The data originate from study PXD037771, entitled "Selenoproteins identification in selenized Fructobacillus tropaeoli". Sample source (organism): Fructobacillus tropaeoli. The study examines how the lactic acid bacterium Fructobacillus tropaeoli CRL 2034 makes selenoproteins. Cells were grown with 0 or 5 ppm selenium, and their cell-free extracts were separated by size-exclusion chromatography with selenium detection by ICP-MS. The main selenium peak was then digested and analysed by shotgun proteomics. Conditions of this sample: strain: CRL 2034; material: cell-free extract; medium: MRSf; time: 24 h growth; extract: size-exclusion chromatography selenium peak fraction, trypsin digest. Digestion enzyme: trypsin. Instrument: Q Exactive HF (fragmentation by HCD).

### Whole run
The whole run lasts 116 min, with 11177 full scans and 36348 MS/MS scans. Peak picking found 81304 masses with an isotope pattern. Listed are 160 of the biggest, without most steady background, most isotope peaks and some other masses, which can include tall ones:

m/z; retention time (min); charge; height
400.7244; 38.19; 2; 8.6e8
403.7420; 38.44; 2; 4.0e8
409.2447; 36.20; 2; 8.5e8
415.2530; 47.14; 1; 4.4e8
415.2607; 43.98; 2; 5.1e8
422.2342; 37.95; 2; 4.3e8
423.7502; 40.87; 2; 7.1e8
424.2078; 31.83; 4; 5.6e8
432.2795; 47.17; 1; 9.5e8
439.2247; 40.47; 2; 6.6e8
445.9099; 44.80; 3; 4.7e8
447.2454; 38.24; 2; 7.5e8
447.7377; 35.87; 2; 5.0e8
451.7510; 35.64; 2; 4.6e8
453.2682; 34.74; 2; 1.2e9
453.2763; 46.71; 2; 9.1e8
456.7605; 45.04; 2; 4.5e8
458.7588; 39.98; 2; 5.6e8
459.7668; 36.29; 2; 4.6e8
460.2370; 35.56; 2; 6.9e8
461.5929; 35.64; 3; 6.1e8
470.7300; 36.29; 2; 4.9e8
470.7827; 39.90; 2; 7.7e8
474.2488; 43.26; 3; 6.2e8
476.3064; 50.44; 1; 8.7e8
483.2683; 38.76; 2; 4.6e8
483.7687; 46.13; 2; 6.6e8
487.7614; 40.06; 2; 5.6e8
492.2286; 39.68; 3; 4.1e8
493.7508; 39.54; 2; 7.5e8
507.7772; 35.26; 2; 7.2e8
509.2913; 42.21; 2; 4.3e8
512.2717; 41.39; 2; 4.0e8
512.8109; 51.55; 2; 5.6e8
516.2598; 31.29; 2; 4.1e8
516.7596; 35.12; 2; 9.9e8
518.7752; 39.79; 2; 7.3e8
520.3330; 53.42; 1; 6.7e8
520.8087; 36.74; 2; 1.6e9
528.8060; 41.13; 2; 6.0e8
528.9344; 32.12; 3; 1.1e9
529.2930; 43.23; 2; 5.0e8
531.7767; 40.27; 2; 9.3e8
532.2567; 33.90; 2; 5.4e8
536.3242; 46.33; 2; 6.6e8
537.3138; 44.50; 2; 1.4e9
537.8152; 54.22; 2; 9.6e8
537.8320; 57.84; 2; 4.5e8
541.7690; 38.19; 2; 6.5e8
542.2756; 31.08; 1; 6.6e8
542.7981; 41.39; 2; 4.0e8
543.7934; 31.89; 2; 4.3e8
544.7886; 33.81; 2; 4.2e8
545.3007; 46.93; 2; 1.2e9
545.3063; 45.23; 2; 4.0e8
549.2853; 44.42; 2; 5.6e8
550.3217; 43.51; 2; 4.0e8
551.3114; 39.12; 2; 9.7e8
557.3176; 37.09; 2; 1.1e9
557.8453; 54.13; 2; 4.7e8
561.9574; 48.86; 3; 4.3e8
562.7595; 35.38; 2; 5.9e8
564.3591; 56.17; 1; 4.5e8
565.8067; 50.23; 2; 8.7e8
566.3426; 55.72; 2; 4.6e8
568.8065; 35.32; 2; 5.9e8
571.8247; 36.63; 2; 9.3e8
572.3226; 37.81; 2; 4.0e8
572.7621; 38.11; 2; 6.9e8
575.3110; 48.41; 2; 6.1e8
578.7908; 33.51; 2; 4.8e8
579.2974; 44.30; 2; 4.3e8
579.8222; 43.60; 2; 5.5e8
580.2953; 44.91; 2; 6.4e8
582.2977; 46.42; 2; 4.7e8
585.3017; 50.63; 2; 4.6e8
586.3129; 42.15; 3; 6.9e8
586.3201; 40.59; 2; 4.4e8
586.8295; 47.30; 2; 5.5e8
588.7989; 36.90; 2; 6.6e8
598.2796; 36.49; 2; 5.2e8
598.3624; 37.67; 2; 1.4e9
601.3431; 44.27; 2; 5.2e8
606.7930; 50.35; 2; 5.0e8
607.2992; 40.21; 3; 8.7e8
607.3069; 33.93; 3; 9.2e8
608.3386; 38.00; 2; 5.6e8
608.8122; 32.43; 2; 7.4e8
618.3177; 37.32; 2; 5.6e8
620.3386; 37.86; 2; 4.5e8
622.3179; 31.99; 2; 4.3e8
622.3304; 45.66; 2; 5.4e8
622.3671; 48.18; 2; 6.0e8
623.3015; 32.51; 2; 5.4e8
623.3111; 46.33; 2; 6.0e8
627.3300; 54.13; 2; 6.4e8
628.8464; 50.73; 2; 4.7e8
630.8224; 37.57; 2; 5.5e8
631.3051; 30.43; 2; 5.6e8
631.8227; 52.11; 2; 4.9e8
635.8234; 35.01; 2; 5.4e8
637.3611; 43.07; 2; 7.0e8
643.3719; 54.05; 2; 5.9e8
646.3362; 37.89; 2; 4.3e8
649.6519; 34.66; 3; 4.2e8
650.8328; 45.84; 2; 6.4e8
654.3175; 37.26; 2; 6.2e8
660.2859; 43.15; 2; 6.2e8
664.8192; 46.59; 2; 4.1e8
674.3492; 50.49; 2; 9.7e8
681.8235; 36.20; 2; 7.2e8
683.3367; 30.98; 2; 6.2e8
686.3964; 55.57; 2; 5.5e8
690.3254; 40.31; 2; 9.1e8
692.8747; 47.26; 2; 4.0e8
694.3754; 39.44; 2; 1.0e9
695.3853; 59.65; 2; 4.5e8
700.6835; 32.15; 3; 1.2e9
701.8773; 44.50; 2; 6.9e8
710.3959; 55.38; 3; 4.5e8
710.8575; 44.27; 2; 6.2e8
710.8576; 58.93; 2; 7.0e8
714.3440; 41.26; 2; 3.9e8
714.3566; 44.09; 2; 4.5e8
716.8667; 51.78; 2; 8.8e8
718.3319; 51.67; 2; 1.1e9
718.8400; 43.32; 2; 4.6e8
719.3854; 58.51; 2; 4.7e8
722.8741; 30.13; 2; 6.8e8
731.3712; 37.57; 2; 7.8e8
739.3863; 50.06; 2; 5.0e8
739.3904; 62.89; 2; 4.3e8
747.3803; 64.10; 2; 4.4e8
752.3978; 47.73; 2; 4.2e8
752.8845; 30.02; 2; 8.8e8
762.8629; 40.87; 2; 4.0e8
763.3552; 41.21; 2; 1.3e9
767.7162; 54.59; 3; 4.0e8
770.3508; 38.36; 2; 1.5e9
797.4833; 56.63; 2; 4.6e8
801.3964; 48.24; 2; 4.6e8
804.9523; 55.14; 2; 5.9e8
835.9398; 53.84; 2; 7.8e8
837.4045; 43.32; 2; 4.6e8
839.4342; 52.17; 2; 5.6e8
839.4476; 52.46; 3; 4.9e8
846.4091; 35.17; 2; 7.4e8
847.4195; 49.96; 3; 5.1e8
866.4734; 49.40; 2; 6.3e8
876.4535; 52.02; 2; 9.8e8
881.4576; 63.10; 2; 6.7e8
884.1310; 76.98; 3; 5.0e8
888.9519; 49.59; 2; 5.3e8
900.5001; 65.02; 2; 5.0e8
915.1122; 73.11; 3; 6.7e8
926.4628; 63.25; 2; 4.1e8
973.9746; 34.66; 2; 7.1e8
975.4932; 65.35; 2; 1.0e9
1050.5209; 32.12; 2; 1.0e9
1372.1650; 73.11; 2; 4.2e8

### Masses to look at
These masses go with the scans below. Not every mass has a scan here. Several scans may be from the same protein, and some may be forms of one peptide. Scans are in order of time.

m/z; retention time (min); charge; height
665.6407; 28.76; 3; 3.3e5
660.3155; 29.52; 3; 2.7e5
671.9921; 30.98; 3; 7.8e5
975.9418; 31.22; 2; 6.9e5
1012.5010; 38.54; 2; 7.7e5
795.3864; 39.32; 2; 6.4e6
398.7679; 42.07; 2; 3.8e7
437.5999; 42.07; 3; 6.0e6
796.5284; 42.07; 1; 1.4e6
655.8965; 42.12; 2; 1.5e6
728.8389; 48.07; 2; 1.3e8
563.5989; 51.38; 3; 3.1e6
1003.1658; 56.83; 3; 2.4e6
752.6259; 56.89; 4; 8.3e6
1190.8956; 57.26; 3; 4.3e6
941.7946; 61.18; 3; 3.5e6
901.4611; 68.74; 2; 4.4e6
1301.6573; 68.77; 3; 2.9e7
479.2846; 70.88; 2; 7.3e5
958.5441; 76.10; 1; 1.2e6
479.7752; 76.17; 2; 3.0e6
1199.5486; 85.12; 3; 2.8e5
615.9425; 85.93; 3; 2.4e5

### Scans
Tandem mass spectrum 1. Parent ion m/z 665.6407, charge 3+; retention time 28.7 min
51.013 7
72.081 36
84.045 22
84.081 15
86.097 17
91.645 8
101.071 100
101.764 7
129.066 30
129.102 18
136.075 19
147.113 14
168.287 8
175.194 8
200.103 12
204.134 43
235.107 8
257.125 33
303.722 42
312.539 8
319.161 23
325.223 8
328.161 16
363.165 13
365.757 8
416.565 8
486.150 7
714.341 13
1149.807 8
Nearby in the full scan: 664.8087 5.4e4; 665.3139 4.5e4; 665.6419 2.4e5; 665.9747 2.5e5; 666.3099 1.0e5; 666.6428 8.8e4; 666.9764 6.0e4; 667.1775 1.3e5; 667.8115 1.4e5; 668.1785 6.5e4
Fragment matches: a2 at 101.071; y2 at 204.134; immonium V at 72.081; b3 at 257.125; b2 at 129.066; y3 at 319.161; immonium Q-NH3 at 84.045; immonium Y at 136.075; y1-H2O at 129.102; b4 at 328.161; immonium K-NH3 at 84.081; y1 at 147.113; int QAY at 363.165; int AQ at 200.103; int AY at 235.107
Peptide matches:
1) GAQAYVN[+0.9840]GGSRPDDSTVDGK: fairly confident
From: Peptidase A2 domain-containing protein (R53137_KAKDMLNK_01485, A0ABM9N153)

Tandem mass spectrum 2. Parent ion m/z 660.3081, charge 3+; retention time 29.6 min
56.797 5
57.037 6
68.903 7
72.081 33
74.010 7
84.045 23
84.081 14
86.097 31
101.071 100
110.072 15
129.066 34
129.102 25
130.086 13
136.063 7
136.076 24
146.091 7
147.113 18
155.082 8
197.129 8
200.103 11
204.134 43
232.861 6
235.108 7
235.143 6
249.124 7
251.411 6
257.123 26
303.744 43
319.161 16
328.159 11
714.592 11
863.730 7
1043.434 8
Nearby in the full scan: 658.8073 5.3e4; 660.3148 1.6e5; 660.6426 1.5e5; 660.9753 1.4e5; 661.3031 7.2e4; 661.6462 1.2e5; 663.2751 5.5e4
Fragment matches: a2 at 101.071; y2 at 204.134; b2 at 129.066; immonium V at 72.081; b3 at 257.123; y1-H2O at 129.102; immonium Y at 136.076; immonium Q-NH3 at 84.045; y1 at 147.113; y3 at 319.161; immonium K-NH3 at 84.081; y1-NH3 at 130.086; int AQ at 200.103; b4 at 328.159; int AY at 235.108
Peptide matches:
1) GAQAYVN[+0.9840]GGARPDDSTVDGK: leaning
From: Peptidase A2 domain-containing protein (R53137_KAKDMLNK_01485, A0ABM9N153), if the peptide is right

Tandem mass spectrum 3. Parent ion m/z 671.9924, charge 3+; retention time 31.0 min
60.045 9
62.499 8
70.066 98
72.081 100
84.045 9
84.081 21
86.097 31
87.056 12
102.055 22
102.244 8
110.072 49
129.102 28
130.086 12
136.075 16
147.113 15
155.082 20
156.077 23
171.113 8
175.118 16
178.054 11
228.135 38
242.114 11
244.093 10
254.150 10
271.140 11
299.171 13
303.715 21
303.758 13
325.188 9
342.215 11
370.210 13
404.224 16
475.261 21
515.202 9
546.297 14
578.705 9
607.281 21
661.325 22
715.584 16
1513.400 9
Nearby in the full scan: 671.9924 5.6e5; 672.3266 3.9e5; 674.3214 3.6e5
Fragment matches: immonium V at 72.081; immonium P at 70.066; b3 at 228.135; immonium E at 102.055; y6 at 661.325; y4 at 475.261; int PG at 155.082; y3 at 404.224; y1 at 175.118; y5 at 546.297; b5 at 370.210; b4 at 299.171; immonium N at 87.056; a5 at 342.215; int GNV at 271.140; int PGS at 242.114; int NE at 244.093; immonium S at 60.045; immonium E-H2O at 84.045; int VA at 171.113
Peptide matches:
1) AGVAAAGNVNEPGSSADAATQR: fairly confident
From: Peptidase A2 domain-containing protein (R53137_KAKDMLNK_01485, A0ABM9N153)

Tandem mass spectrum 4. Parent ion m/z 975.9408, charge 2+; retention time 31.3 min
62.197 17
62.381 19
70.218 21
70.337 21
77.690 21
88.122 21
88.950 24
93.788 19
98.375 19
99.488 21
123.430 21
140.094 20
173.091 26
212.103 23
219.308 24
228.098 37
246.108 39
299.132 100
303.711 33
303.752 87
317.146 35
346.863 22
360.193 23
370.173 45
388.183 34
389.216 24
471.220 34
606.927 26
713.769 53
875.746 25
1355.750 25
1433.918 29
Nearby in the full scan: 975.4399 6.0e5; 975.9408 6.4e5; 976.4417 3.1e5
Fragment matches: b4-H2O at 299.132; b5-H2O at 370.173; b3 at 246.108; b3-H2O at 228.098; b4 at 317.146; b6-H2O at 471.220; b5 at 388.183; y4 at 389.216
Peptide matches:
1) SGTAATSTDPSYTTGYNAGK at M+1: tentative
From: Peptidase A2 domain-containing protein (R53137_KAKDMLNK_01485, A0ABM9N153), if the peptide is right

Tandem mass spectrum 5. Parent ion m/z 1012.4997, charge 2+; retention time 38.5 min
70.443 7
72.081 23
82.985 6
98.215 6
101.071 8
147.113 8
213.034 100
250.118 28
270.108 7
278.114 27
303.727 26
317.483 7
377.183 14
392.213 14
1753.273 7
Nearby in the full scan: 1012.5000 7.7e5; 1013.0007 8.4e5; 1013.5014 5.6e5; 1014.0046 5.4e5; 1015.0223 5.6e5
Fragment matches: a2 at 250.118; b2 at 278.114; immonium V at 72.081; y4 at 392.213; b3 at 377.183; immonium Q at 101.071; y1 at 147.113
Peptide matches:
1) NYVDATVANQTPSATVSSAK: tentative
From: a variant or close relative of Peptidase A2 domain-containing protein (R53137_KAKDMLNK_01485, A0ABM9N153), if the peptide is right

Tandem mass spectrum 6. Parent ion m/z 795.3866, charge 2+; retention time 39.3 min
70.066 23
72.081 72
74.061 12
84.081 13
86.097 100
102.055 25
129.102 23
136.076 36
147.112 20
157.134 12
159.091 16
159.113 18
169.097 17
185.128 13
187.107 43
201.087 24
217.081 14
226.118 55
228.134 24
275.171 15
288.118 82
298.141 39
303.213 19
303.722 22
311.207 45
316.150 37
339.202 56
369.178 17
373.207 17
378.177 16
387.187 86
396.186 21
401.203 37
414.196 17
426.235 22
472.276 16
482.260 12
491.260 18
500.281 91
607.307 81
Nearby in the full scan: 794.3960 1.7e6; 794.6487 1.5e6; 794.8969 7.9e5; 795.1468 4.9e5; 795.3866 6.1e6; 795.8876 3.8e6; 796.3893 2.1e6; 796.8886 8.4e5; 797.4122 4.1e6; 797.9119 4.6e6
Fragment matches: immonium L/I at 86.097; b4 at 387.187; int SEA at 288.118; immonium V at 72.081; int PQ at 226.118; b2 at 187.107; b3-H2O at 298.141; b3 at 316.150; int SEAI at 401.203; immonium E at 102.055; int EA at 201.087; immonium P at 70.066; y1-H2O at 129.102; y1 at 147.112; a2 at 159.113; b4-H2O at 369.178; b2-H2O at 169.097; immonium W at 159.091; y2 at 275.171; int SE at 217.081; immonium K-NH3 at 84.081; int AI at 185.128; int AI-CO at 157.134; b5-H2O at 482.260
Peptide matches:
1) VSEAIWQEM[+15.9949]PQQK: confident
From: Valine--tRNA ligase (valS, A0A3F3GZL7)

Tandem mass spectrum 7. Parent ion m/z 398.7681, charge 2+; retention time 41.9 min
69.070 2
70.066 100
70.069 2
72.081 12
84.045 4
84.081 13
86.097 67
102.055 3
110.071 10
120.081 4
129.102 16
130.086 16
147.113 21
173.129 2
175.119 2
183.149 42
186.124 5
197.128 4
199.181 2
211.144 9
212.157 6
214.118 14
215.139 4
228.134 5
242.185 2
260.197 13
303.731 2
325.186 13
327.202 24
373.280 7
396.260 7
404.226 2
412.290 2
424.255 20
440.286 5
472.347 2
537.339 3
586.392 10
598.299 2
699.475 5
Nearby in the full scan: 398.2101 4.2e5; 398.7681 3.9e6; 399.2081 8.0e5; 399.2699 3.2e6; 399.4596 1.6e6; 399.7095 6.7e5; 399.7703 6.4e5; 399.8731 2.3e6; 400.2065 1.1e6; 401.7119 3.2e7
Fragment matches: immonium P at 70.066; immonium L/I at 86.097; a2 at 183.149; int INV at 327.202; y1 at 147.113; b4 at 424.255; y1-H2O at 129.102; y1-NH3 at 130.086; int NV at 214.118; y2 at 260.197; b3 at 325.186; immonium K-NH3 at 84.081; immonium V at 72.081; y5 at 586.392; b2 at 211.144; y3 at 373.280; a4 at 396.260; int INVI at 440.286; int IN at 228.134; y6 at 699.475; int NV-CO at 186.124; b5 at 537.339; y4 at 472.347; y2-H2O at 242.185
Peptide matches:
1) PINVIIK: confident
From: Valine--tRNA ligase (valS, A0A3F3GZL7)

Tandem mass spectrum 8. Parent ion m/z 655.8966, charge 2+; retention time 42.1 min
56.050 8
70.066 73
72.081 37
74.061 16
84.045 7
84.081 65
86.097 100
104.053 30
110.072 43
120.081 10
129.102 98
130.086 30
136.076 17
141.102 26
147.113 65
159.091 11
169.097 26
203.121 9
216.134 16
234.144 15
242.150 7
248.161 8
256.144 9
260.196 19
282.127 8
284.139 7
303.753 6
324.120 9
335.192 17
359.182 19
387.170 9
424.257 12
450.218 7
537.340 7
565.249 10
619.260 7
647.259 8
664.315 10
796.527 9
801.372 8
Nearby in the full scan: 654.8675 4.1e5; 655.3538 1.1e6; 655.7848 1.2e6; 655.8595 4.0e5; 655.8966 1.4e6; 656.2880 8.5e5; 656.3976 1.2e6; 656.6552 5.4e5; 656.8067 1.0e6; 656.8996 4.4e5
Fragment matches: immonium L/I at 86.097; y1-H2O at 129.102; immonium P at 70.066; immonium K-NH3 at 84.081; y1 at 147.113; immonium V at 72.081; immonium M at 104.053; y1-NH3 at 130.086; b2 at 169.097; a2 at 141.102; y2 at 260.196; int SK at 216.134; int PINV at 424.257; y7 at 796.527; b4 at 387.170; b3-H2O at 282.127; int PINVI at 537.340
Peptide matches:
1) APMSKPINVIIK: fairly confident
From: Valine--tRNA ligase (valS, A0A3F3GZL7)

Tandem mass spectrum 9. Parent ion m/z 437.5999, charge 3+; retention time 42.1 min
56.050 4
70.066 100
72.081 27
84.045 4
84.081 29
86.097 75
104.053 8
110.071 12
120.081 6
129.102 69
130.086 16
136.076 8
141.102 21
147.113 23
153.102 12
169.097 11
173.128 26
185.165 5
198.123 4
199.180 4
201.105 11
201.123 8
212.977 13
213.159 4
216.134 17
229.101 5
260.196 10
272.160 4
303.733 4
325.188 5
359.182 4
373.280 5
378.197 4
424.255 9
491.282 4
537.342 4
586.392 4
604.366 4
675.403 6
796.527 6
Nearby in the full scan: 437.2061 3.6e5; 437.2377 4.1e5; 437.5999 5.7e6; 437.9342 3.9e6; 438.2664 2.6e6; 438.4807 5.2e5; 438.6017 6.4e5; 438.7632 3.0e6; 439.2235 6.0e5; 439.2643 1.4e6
Same neutral mass as scan 8, at another charge and at about the same time. The peaks in common include scan 8's b2, y1, y2 and y7.
Fragment matches: immonium P at 70.066; immonium L/I at 86.097; y1-H2O at 129.102; immonium K-NH3 at 84.081; immonium V at 72.081; y1 at 147.113; a2 at 141.102; int SK at 216.134; y1-NH3 at 130.086; int PM-CO at 201.105; b2 at 169.097; y2 at 260.196; int PINV at 424.255; immonium M at 104.053; y7 at 796.527; int VI-CO at 185.165; int PM at 229.101; y3 at 373.280; int PIN at 325.188; int PINVI at 537.342; y5 at 586.392; int SK-H2O at 198.123; int VI at 213.159
Peptide matches:
1) APMSKPINVIIK: confident
From: Valine--tRNA ligase (valS, A0A3F3GZL7)

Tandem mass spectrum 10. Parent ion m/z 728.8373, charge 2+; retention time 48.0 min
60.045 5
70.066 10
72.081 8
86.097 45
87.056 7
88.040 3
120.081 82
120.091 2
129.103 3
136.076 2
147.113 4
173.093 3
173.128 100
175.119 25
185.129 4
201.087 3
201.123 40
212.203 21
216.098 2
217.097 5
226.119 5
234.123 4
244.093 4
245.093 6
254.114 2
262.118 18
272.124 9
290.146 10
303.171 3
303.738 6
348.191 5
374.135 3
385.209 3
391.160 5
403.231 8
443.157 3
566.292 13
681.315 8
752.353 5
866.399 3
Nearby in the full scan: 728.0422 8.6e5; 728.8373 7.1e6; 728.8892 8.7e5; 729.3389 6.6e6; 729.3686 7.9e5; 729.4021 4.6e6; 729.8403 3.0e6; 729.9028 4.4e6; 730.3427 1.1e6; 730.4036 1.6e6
Fragment matches: a2 at 173.128; immonium F at 120.081; immonium L/I at 86.097; b2 at 201.123; y1 at 175.119; int FN at 262.118; y4 at 566.292; y2 at 290.146; y3 at 403.231; y5 at 681.315; immonium N at 87.056; y6 at 752.353; int FNE at 391.160; b3 at 348.191; a1 at 60.045; int NE at 244.093; int FN-CO at 234.123; y7 at 866.399; immonium D at 88.040; immonium Y at 136.076; int NE-CO at 216.098
Peptide matches:
1) SIFNENADYIDR: confident
From: Valine--tRNA ligase (valS, A0A3F3GZL7)

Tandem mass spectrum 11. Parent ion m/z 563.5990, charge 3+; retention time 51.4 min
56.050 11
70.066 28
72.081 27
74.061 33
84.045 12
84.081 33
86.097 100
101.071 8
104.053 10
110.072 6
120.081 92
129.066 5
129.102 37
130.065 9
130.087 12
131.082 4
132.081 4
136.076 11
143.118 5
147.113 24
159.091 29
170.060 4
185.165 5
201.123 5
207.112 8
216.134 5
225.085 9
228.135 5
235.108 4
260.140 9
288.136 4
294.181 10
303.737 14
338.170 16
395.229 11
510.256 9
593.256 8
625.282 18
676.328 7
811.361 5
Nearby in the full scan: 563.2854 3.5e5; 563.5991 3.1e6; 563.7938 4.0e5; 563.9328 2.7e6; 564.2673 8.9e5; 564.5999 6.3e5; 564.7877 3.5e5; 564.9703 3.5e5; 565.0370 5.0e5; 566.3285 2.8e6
Fragment matches: immonium L/I at 86.097; immonium F at 120.081; y1-H2O at 129.102; y1^2 at 74.061; immonium K-NH3 at 84.081; immonium W at 159.091; y1 at 147.113; y5 at 625.282; y1-NH3 at 130.087; y3 at 395.229; y2 at 294.181; y4 at 510.256; int TW-CO at 260.140; a2 at 207.112; b5 at 593.256; int SK at 216.134; y6 at 811.361; b2 at 235.108; int TW at 288.136
Peptide matches:
1) FSKDDLATWDDTFK: confident
From: Peptidyl-tRNA hydrolase (pth, A0A3F3HAN4)

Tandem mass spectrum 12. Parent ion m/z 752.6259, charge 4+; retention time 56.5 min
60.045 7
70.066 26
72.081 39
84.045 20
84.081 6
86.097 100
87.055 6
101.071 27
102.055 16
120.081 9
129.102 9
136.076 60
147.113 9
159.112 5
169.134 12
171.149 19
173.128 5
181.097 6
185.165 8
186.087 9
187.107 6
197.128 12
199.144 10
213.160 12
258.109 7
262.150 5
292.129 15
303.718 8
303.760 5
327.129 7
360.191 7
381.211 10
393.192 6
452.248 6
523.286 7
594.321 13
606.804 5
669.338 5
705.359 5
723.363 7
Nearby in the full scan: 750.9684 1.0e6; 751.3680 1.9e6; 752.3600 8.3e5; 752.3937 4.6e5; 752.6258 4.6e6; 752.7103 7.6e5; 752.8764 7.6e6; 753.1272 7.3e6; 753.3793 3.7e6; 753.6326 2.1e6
Fragment matches: immonium L/I at 86.097; immonium Y at 136.076; immonium V at 72.081; immonium Q at 101.071; immonium P at 70.066; immonium E-H2O at 84.045; immonium E at 102.055; int YQ at 292.129; y6 at 594.321; int PV-CO at 169.134; int PV at 197.128; y3 at 381.211; immonium F at 120.081; y1-H2O at 129.102; y1 at 147.113; int AN at 186.087; int YPV at 360.191; immonium S at 60.045; y5 at 523.286; y7 at 723.363; int QE at 258.109; y4 at 452.248; immonium K-NH3 at 84.081; immonium N at 87.055; y7-H2O at 705.359; y5^2 at 262.150; b11^2 at 606.804
Peptide matches:
1) GKDEHLGIQAYPVYQESLANAEAAASFK: fairly confident
From: Valine--tRNA ligase (valS, A0A3F3GZL7)

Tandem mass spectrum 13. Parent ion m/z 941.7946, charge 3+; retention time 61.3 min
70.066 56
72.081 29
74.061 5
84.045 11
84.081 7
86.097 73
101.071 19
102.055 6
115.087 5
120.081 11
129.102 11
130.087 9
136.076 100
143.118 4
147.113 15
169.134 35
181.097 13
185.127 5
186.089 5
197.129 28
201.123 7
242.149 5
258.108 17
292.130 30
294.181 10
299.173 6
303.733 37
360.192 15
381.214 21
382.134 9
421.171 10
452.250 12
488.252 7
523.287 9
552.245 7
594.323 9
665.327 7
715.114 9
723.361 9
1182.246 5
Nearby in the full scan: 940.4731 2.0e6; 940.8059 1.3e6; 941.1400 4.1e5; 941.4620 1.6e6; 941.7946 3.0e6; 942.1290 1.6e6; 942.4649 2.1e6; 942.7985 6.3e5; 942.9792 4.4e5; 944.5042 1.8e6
Fragment matches: immonium Y at 136.076; immonium L/I at 86.097; immonium P at 70.066; int PV-CO at 169.134; int YQ at 292.130; immonium V at 72.081; int PV at 197.129; y3 at 381.214; immonium Q at 101.071; int QE at 258.108; y1 at 147.113; int YPV at 360.192; y4 at 452.250; y1-H2O at 129.102; immonium F at 120.081; immonium E-H2O at 84.045; int YQE at 421.171; y2 at 294.181; y6 at 594.323; y7 at 723.361; y1-NH3 at 130.087; y5 at 523.287; b3 at 382.134; int SL at 201.123; b6 at 665.327; int PVYQ at 488.252; b5 at 552.245; immonium K-NH3 at 84.081; immonium E at 102.055; int GIQ at 299.173; y1^2 at 74.061; int LA at 185.127; int IQ at 242.149; int AN at 186.089
Peptide matches:
1) DEHLGIQAYPVYQESLANAEAAASFK at M+1: fairly confident
From: Valine--tRNA ligase (valS, A0A3F3GZL7)

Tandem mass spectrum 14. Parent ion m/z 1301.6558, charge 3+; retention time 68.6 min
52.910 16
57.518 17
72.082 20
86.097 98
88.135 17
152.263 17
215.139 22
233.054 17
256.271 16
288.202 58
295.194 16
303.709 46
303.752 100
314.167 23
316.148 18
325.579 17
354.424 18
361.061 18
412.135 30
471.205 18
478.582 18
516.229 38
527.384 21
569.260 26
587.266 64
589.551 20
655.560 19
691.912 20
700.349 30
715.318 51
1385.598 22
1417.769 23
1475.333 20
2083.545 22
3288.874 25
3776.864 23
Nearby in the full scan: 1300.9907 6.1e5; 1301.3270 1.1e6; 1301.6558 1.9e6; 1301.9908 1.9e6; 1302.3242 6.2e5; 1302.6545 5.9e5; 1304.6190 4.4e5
Fragment matches: no assignments
Peptide matches: no reliable match

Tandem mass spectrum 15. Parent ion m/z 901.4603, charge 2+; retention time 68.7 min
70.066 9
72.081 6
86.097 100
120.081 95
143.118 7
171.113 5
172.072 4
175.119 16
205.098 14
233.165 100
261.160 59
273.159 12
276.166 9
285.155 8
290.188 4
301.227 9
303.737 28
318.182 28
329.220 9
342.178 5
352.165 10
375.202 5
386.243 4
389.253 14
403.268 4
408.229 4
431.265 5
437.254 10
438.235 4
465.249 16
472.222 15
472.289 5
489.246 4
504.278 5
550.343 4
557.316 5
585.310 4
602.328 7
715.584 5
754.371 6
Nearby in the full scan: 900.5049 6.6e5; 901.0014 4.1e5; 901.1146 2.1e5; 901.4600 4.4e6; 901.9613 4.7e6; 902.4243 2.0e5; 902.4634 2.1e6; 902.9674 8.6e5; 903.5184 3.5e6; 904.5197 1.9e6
Fragment matches: a2 at 233.165; immonium L/I at 86.097; immonium F at 120.081; b2 at 261.160; int IFG at 318.182; y1 at 175.119; b4 at 465.249; int FG at 205.098; y3 at 389.253; a4 at 437.254; y2 at 276.166; int LGN at 285.155; int GL-CO at 143.118; y6 at 754.371; int GL at 171.113; int FGLG at 375.202; int IFGL at 431.265; y4 at 504.278; int GLGN at 342.178; int GN at 172.072; b3 at 408.229
Peptide matches:
1) FIFGLGNIGESYDLTR: confident
From: Peptidyl-tRNA hydrolase (pth, A0A3F3HAN4)

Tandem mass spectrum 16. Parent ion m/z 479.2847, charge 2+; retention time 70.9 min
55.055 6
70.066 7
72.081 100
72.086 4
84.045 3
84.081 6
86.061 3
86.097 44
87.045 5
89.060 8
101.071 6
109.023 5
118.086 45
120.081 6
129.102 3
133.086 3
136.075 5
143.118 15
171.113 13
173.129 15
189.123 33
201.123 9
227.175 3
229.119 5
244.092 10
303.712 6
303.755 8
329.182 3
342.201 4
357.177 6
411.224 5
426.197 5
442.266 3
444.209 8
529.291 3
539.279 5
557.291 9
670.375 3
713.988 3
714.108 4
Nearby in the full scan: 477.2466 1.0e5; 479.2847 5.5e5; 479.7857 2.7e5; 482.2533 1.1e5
Fragment matches: immonium V at 72.081; y1 at 118.086; immonium L/I at 86.097; y2 at 189.123; a2 at 173.129; y2-H2O at 171.113; int QD at 244.092; b5 at 557.291; b2 at 201.123; b4 at 444.209; int LQD at 357.177; immonium Q at 101.071; b4-H2O at 426.197; int DL at 229.119; b5-H2O at 539.279; int DLI at 342.201; b3 at 329.182; b6 at 670.375; int LI at 227.175; immonium Q-NH3 at 84.045
Peptide matches:
1) SLQDLIVAV: confident
From: Valine--tRNA ligase (valS, A0A3F3GZL7)

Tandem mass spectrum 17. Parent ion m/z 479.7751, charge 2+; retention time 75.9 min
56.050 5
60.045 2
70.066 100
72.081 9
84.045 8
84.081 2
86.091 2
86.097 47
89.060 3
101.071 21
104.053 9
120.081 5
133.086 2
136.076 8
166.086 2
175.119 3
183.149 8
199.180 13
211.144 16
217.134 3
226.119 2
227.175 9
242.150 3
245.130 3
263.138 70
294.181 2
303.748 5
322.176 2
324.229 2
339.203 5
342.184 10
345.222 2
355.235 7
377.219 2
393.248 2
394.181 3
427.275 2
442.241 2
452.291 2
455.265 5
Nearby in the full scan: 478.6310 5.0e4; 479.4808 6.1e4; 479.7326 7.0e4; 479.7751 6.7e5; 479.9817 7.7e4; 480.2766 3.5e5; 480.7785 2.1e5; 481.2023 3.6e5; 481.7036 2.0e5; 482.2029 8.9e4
Fragment matches: immonium P at 70.066; y2 at 263.138; immonium L/I at 86.097; immonium Q at 101.071; int PI at 211.144; a2 at 199.180; int PIM at 342.184; immonium M at 104.053; b2 at 227.175; int PI-CO at 183.149; immonium Q-NH3 at 84.045; b3 at 355.235; immonium F at 120.081; int LQP at 339.203; y3 at 394.181; int LQ at 242.150; y2-H2O at 245.130; b4 at 452.291; y1 at 166.086; int QP at 226.119
Peptide matches:
1) LLQPIMPF: confident
From: Valine--tRNA ligase (valS, A0A3F3GZL7)

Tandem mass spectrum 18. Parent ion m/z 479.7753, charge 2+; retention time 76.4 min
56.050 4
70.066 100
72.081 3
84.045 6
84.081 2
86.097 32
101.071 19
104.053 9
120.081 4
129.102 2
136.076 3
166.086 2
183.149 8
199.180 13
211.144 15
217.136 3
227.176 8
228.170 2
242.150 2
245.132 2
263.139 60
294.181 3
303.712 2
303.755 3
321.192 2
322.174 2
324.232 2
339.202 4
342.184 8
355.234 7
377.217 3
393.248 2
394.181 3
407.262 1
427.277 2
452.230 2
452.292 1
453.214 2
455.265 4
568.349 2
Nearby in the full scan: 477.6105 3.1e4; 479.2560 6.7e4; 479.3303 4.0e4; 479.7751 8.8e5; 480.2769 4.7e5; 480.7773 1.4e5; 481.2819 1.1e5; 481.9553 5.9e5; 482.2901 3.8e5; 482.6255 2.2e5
Same precursor as scan 17 and at about the same time. Recurring here: that scan's b2, b3, b4, y1, y2 and y3.
Fragment matches: immonium P at 70.066; y2 at 263.139; immonium L/I at 86.097; immonium Q at 101.071; int PI at 211.144; a2 at 199.180; immonium M at 104.053; b2 at 227.176; int PIM at 342.184; int PI-CO at 183.149; b3 at 355.234; immonium Q-NH3 at 84.045; immonium F at 120.081; int LQP at 339.202; y3 at 394.181; int IM-CO at 217.136; int IM at 245.132; int LQ at 242.150; y1 at 166.086; b4 at 452.292
Peptide matches:
1) LLQPIMPF: confident
From: Valine--tRNA ligase (valS, A0A3F3GZL7)

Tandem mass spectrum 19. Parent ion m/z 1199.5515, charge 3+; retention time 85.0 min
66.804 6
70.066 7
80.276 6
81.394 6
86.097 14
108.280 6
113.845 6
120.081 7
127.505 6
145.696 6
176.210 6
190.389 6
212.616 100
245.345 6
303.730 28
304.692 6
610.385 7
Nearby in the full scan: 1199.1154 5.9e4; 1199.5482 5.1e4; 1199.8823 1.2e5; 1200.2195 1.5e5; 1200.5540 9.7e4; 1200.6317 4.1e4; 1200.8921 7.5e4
Fragment matches: immonium L/I at 86.097; immonium P at 70.066; immonium F at 120.081
Peptide matches:
1) [-17.0265]-QAVAAATANGSSSTEAQTTNAQSLPADSGTTDATFDR: tentative
From: a variant or close relative of Peptidase A2 domain-containing protein (R53137_KAKDMLNK_01485, A0ABM9N153), if the peptide is right

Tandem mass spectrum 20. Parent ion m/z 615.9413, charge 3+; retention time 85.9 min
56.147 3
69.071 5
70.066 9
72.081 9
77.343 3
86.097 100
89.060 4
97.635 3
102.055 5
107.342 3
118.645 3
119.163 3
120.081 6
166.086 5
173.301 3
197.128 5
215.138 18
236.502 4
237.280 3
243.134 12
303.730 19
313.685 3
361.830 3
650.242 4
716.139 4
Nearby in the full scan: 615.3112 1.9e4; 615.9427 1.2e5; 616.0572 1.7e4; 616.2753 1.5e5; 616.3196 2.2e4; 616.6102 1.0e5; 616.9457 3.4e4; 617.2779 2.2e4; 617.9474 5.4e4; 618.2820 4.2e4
Fragment matches: no assignments
Peptide matches: unidentified

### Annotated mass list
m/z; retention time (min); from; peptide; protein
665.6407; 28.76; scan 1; GAQAYVN[+0.9840]GGSRPDDSTVDGK; Peptidase A2 domain-containing protein (A0ABM9N153)
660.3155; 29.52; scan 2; GAQAYVN[+0.9840]GGARPDDSTVDGK (uncertain); Peptidase A2 domain-containing protein (A0ABM9N153), if the peptide is right
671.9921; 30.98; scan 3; AGVAAAGNVNEPGSSADAATQR; Peptidase A2 domain-containing protein (A0ABM9N153)
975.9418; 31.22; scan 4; SGTAATSTDPSYTTGYNAGK at M+1 (uncertain); Peptidase A2 domain-containing protein (A0ABM9N153), if the peptide is right
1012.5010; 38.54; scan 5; NYVDATVANQTPSATVSSAK (uncertain); a variant or close relative of Peptidase A2 domain-containing protein (A0ABM9N153), if the peptide is right
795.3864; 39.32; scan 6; VSEAIWQEM[+15.9949]PQQK; valS
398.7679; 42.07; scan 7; PINVIIK; valS
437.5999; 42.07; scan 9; APMSKPINVIIK; valS
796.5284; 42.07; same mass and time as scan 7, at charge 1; PINVIIK; valS
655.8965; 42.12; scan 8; APMSKPINVIIK; valS
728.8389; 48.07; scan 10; SIFNENADYIDR; valS
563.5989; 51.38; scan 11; FSKDDLATWDDTFK; pth
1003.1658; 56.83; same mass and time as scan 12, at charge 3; GKDEHLGIQAYPVYQESLANAEAAASFK; valS
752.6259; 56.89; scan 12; GKDEHLGIQAYPVYQESLANAEAAASFK; valS
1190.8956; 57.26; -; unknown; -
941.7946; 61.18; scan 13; DEHLGIQAYPVYQESLANAEAAASFK at M+1; valS
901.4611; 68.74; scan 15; FIFGLGNIGESYDLTR; pth
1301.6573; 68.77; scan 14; unknown; -
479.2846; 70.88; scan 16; SLQDLIVAV; valS
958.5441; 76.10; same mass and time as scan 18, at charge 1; LLQPIMPF; valS
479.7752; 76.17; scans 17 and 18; LLQPIMPF; valS
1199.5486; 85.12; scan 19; [-17.0265]-QAVAAATANGSSSTEAQTTNAQSLPADSGTTDATFDR (uncertain); a variant or close relative of Peptidase A2 domain-containing protein (A0ABM9N153), if the peptide is right
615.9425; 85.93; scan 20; unknown; -

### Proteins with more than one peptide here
- Scans 1 and 3: 2 peptides of Peptidase A2 domain-containing protein (R53137_KAKDMLNK_01485, A0ABM9N153). These scans cover residues 2134-2153 and 3049-3070 of its 3229 residues. Scans 2, 4, 5 and 19 may belong here too.
- Scans 6, 7, 8, 9, 10, 12, 13, 16, 17 and 18: 8 peptides of Valine--tRNA ligase (valS, A0A3F3GZL7). These scans cover residues 691-748, 757-768 and 776-787 of its 893 residues.
- Scans 11 and 15: 2 peptides of Peptidyl-tRNA hydrolase (pth, A0A3F3HAN4). These scans cover residues 3-18 and 151-164 of its 188 residues.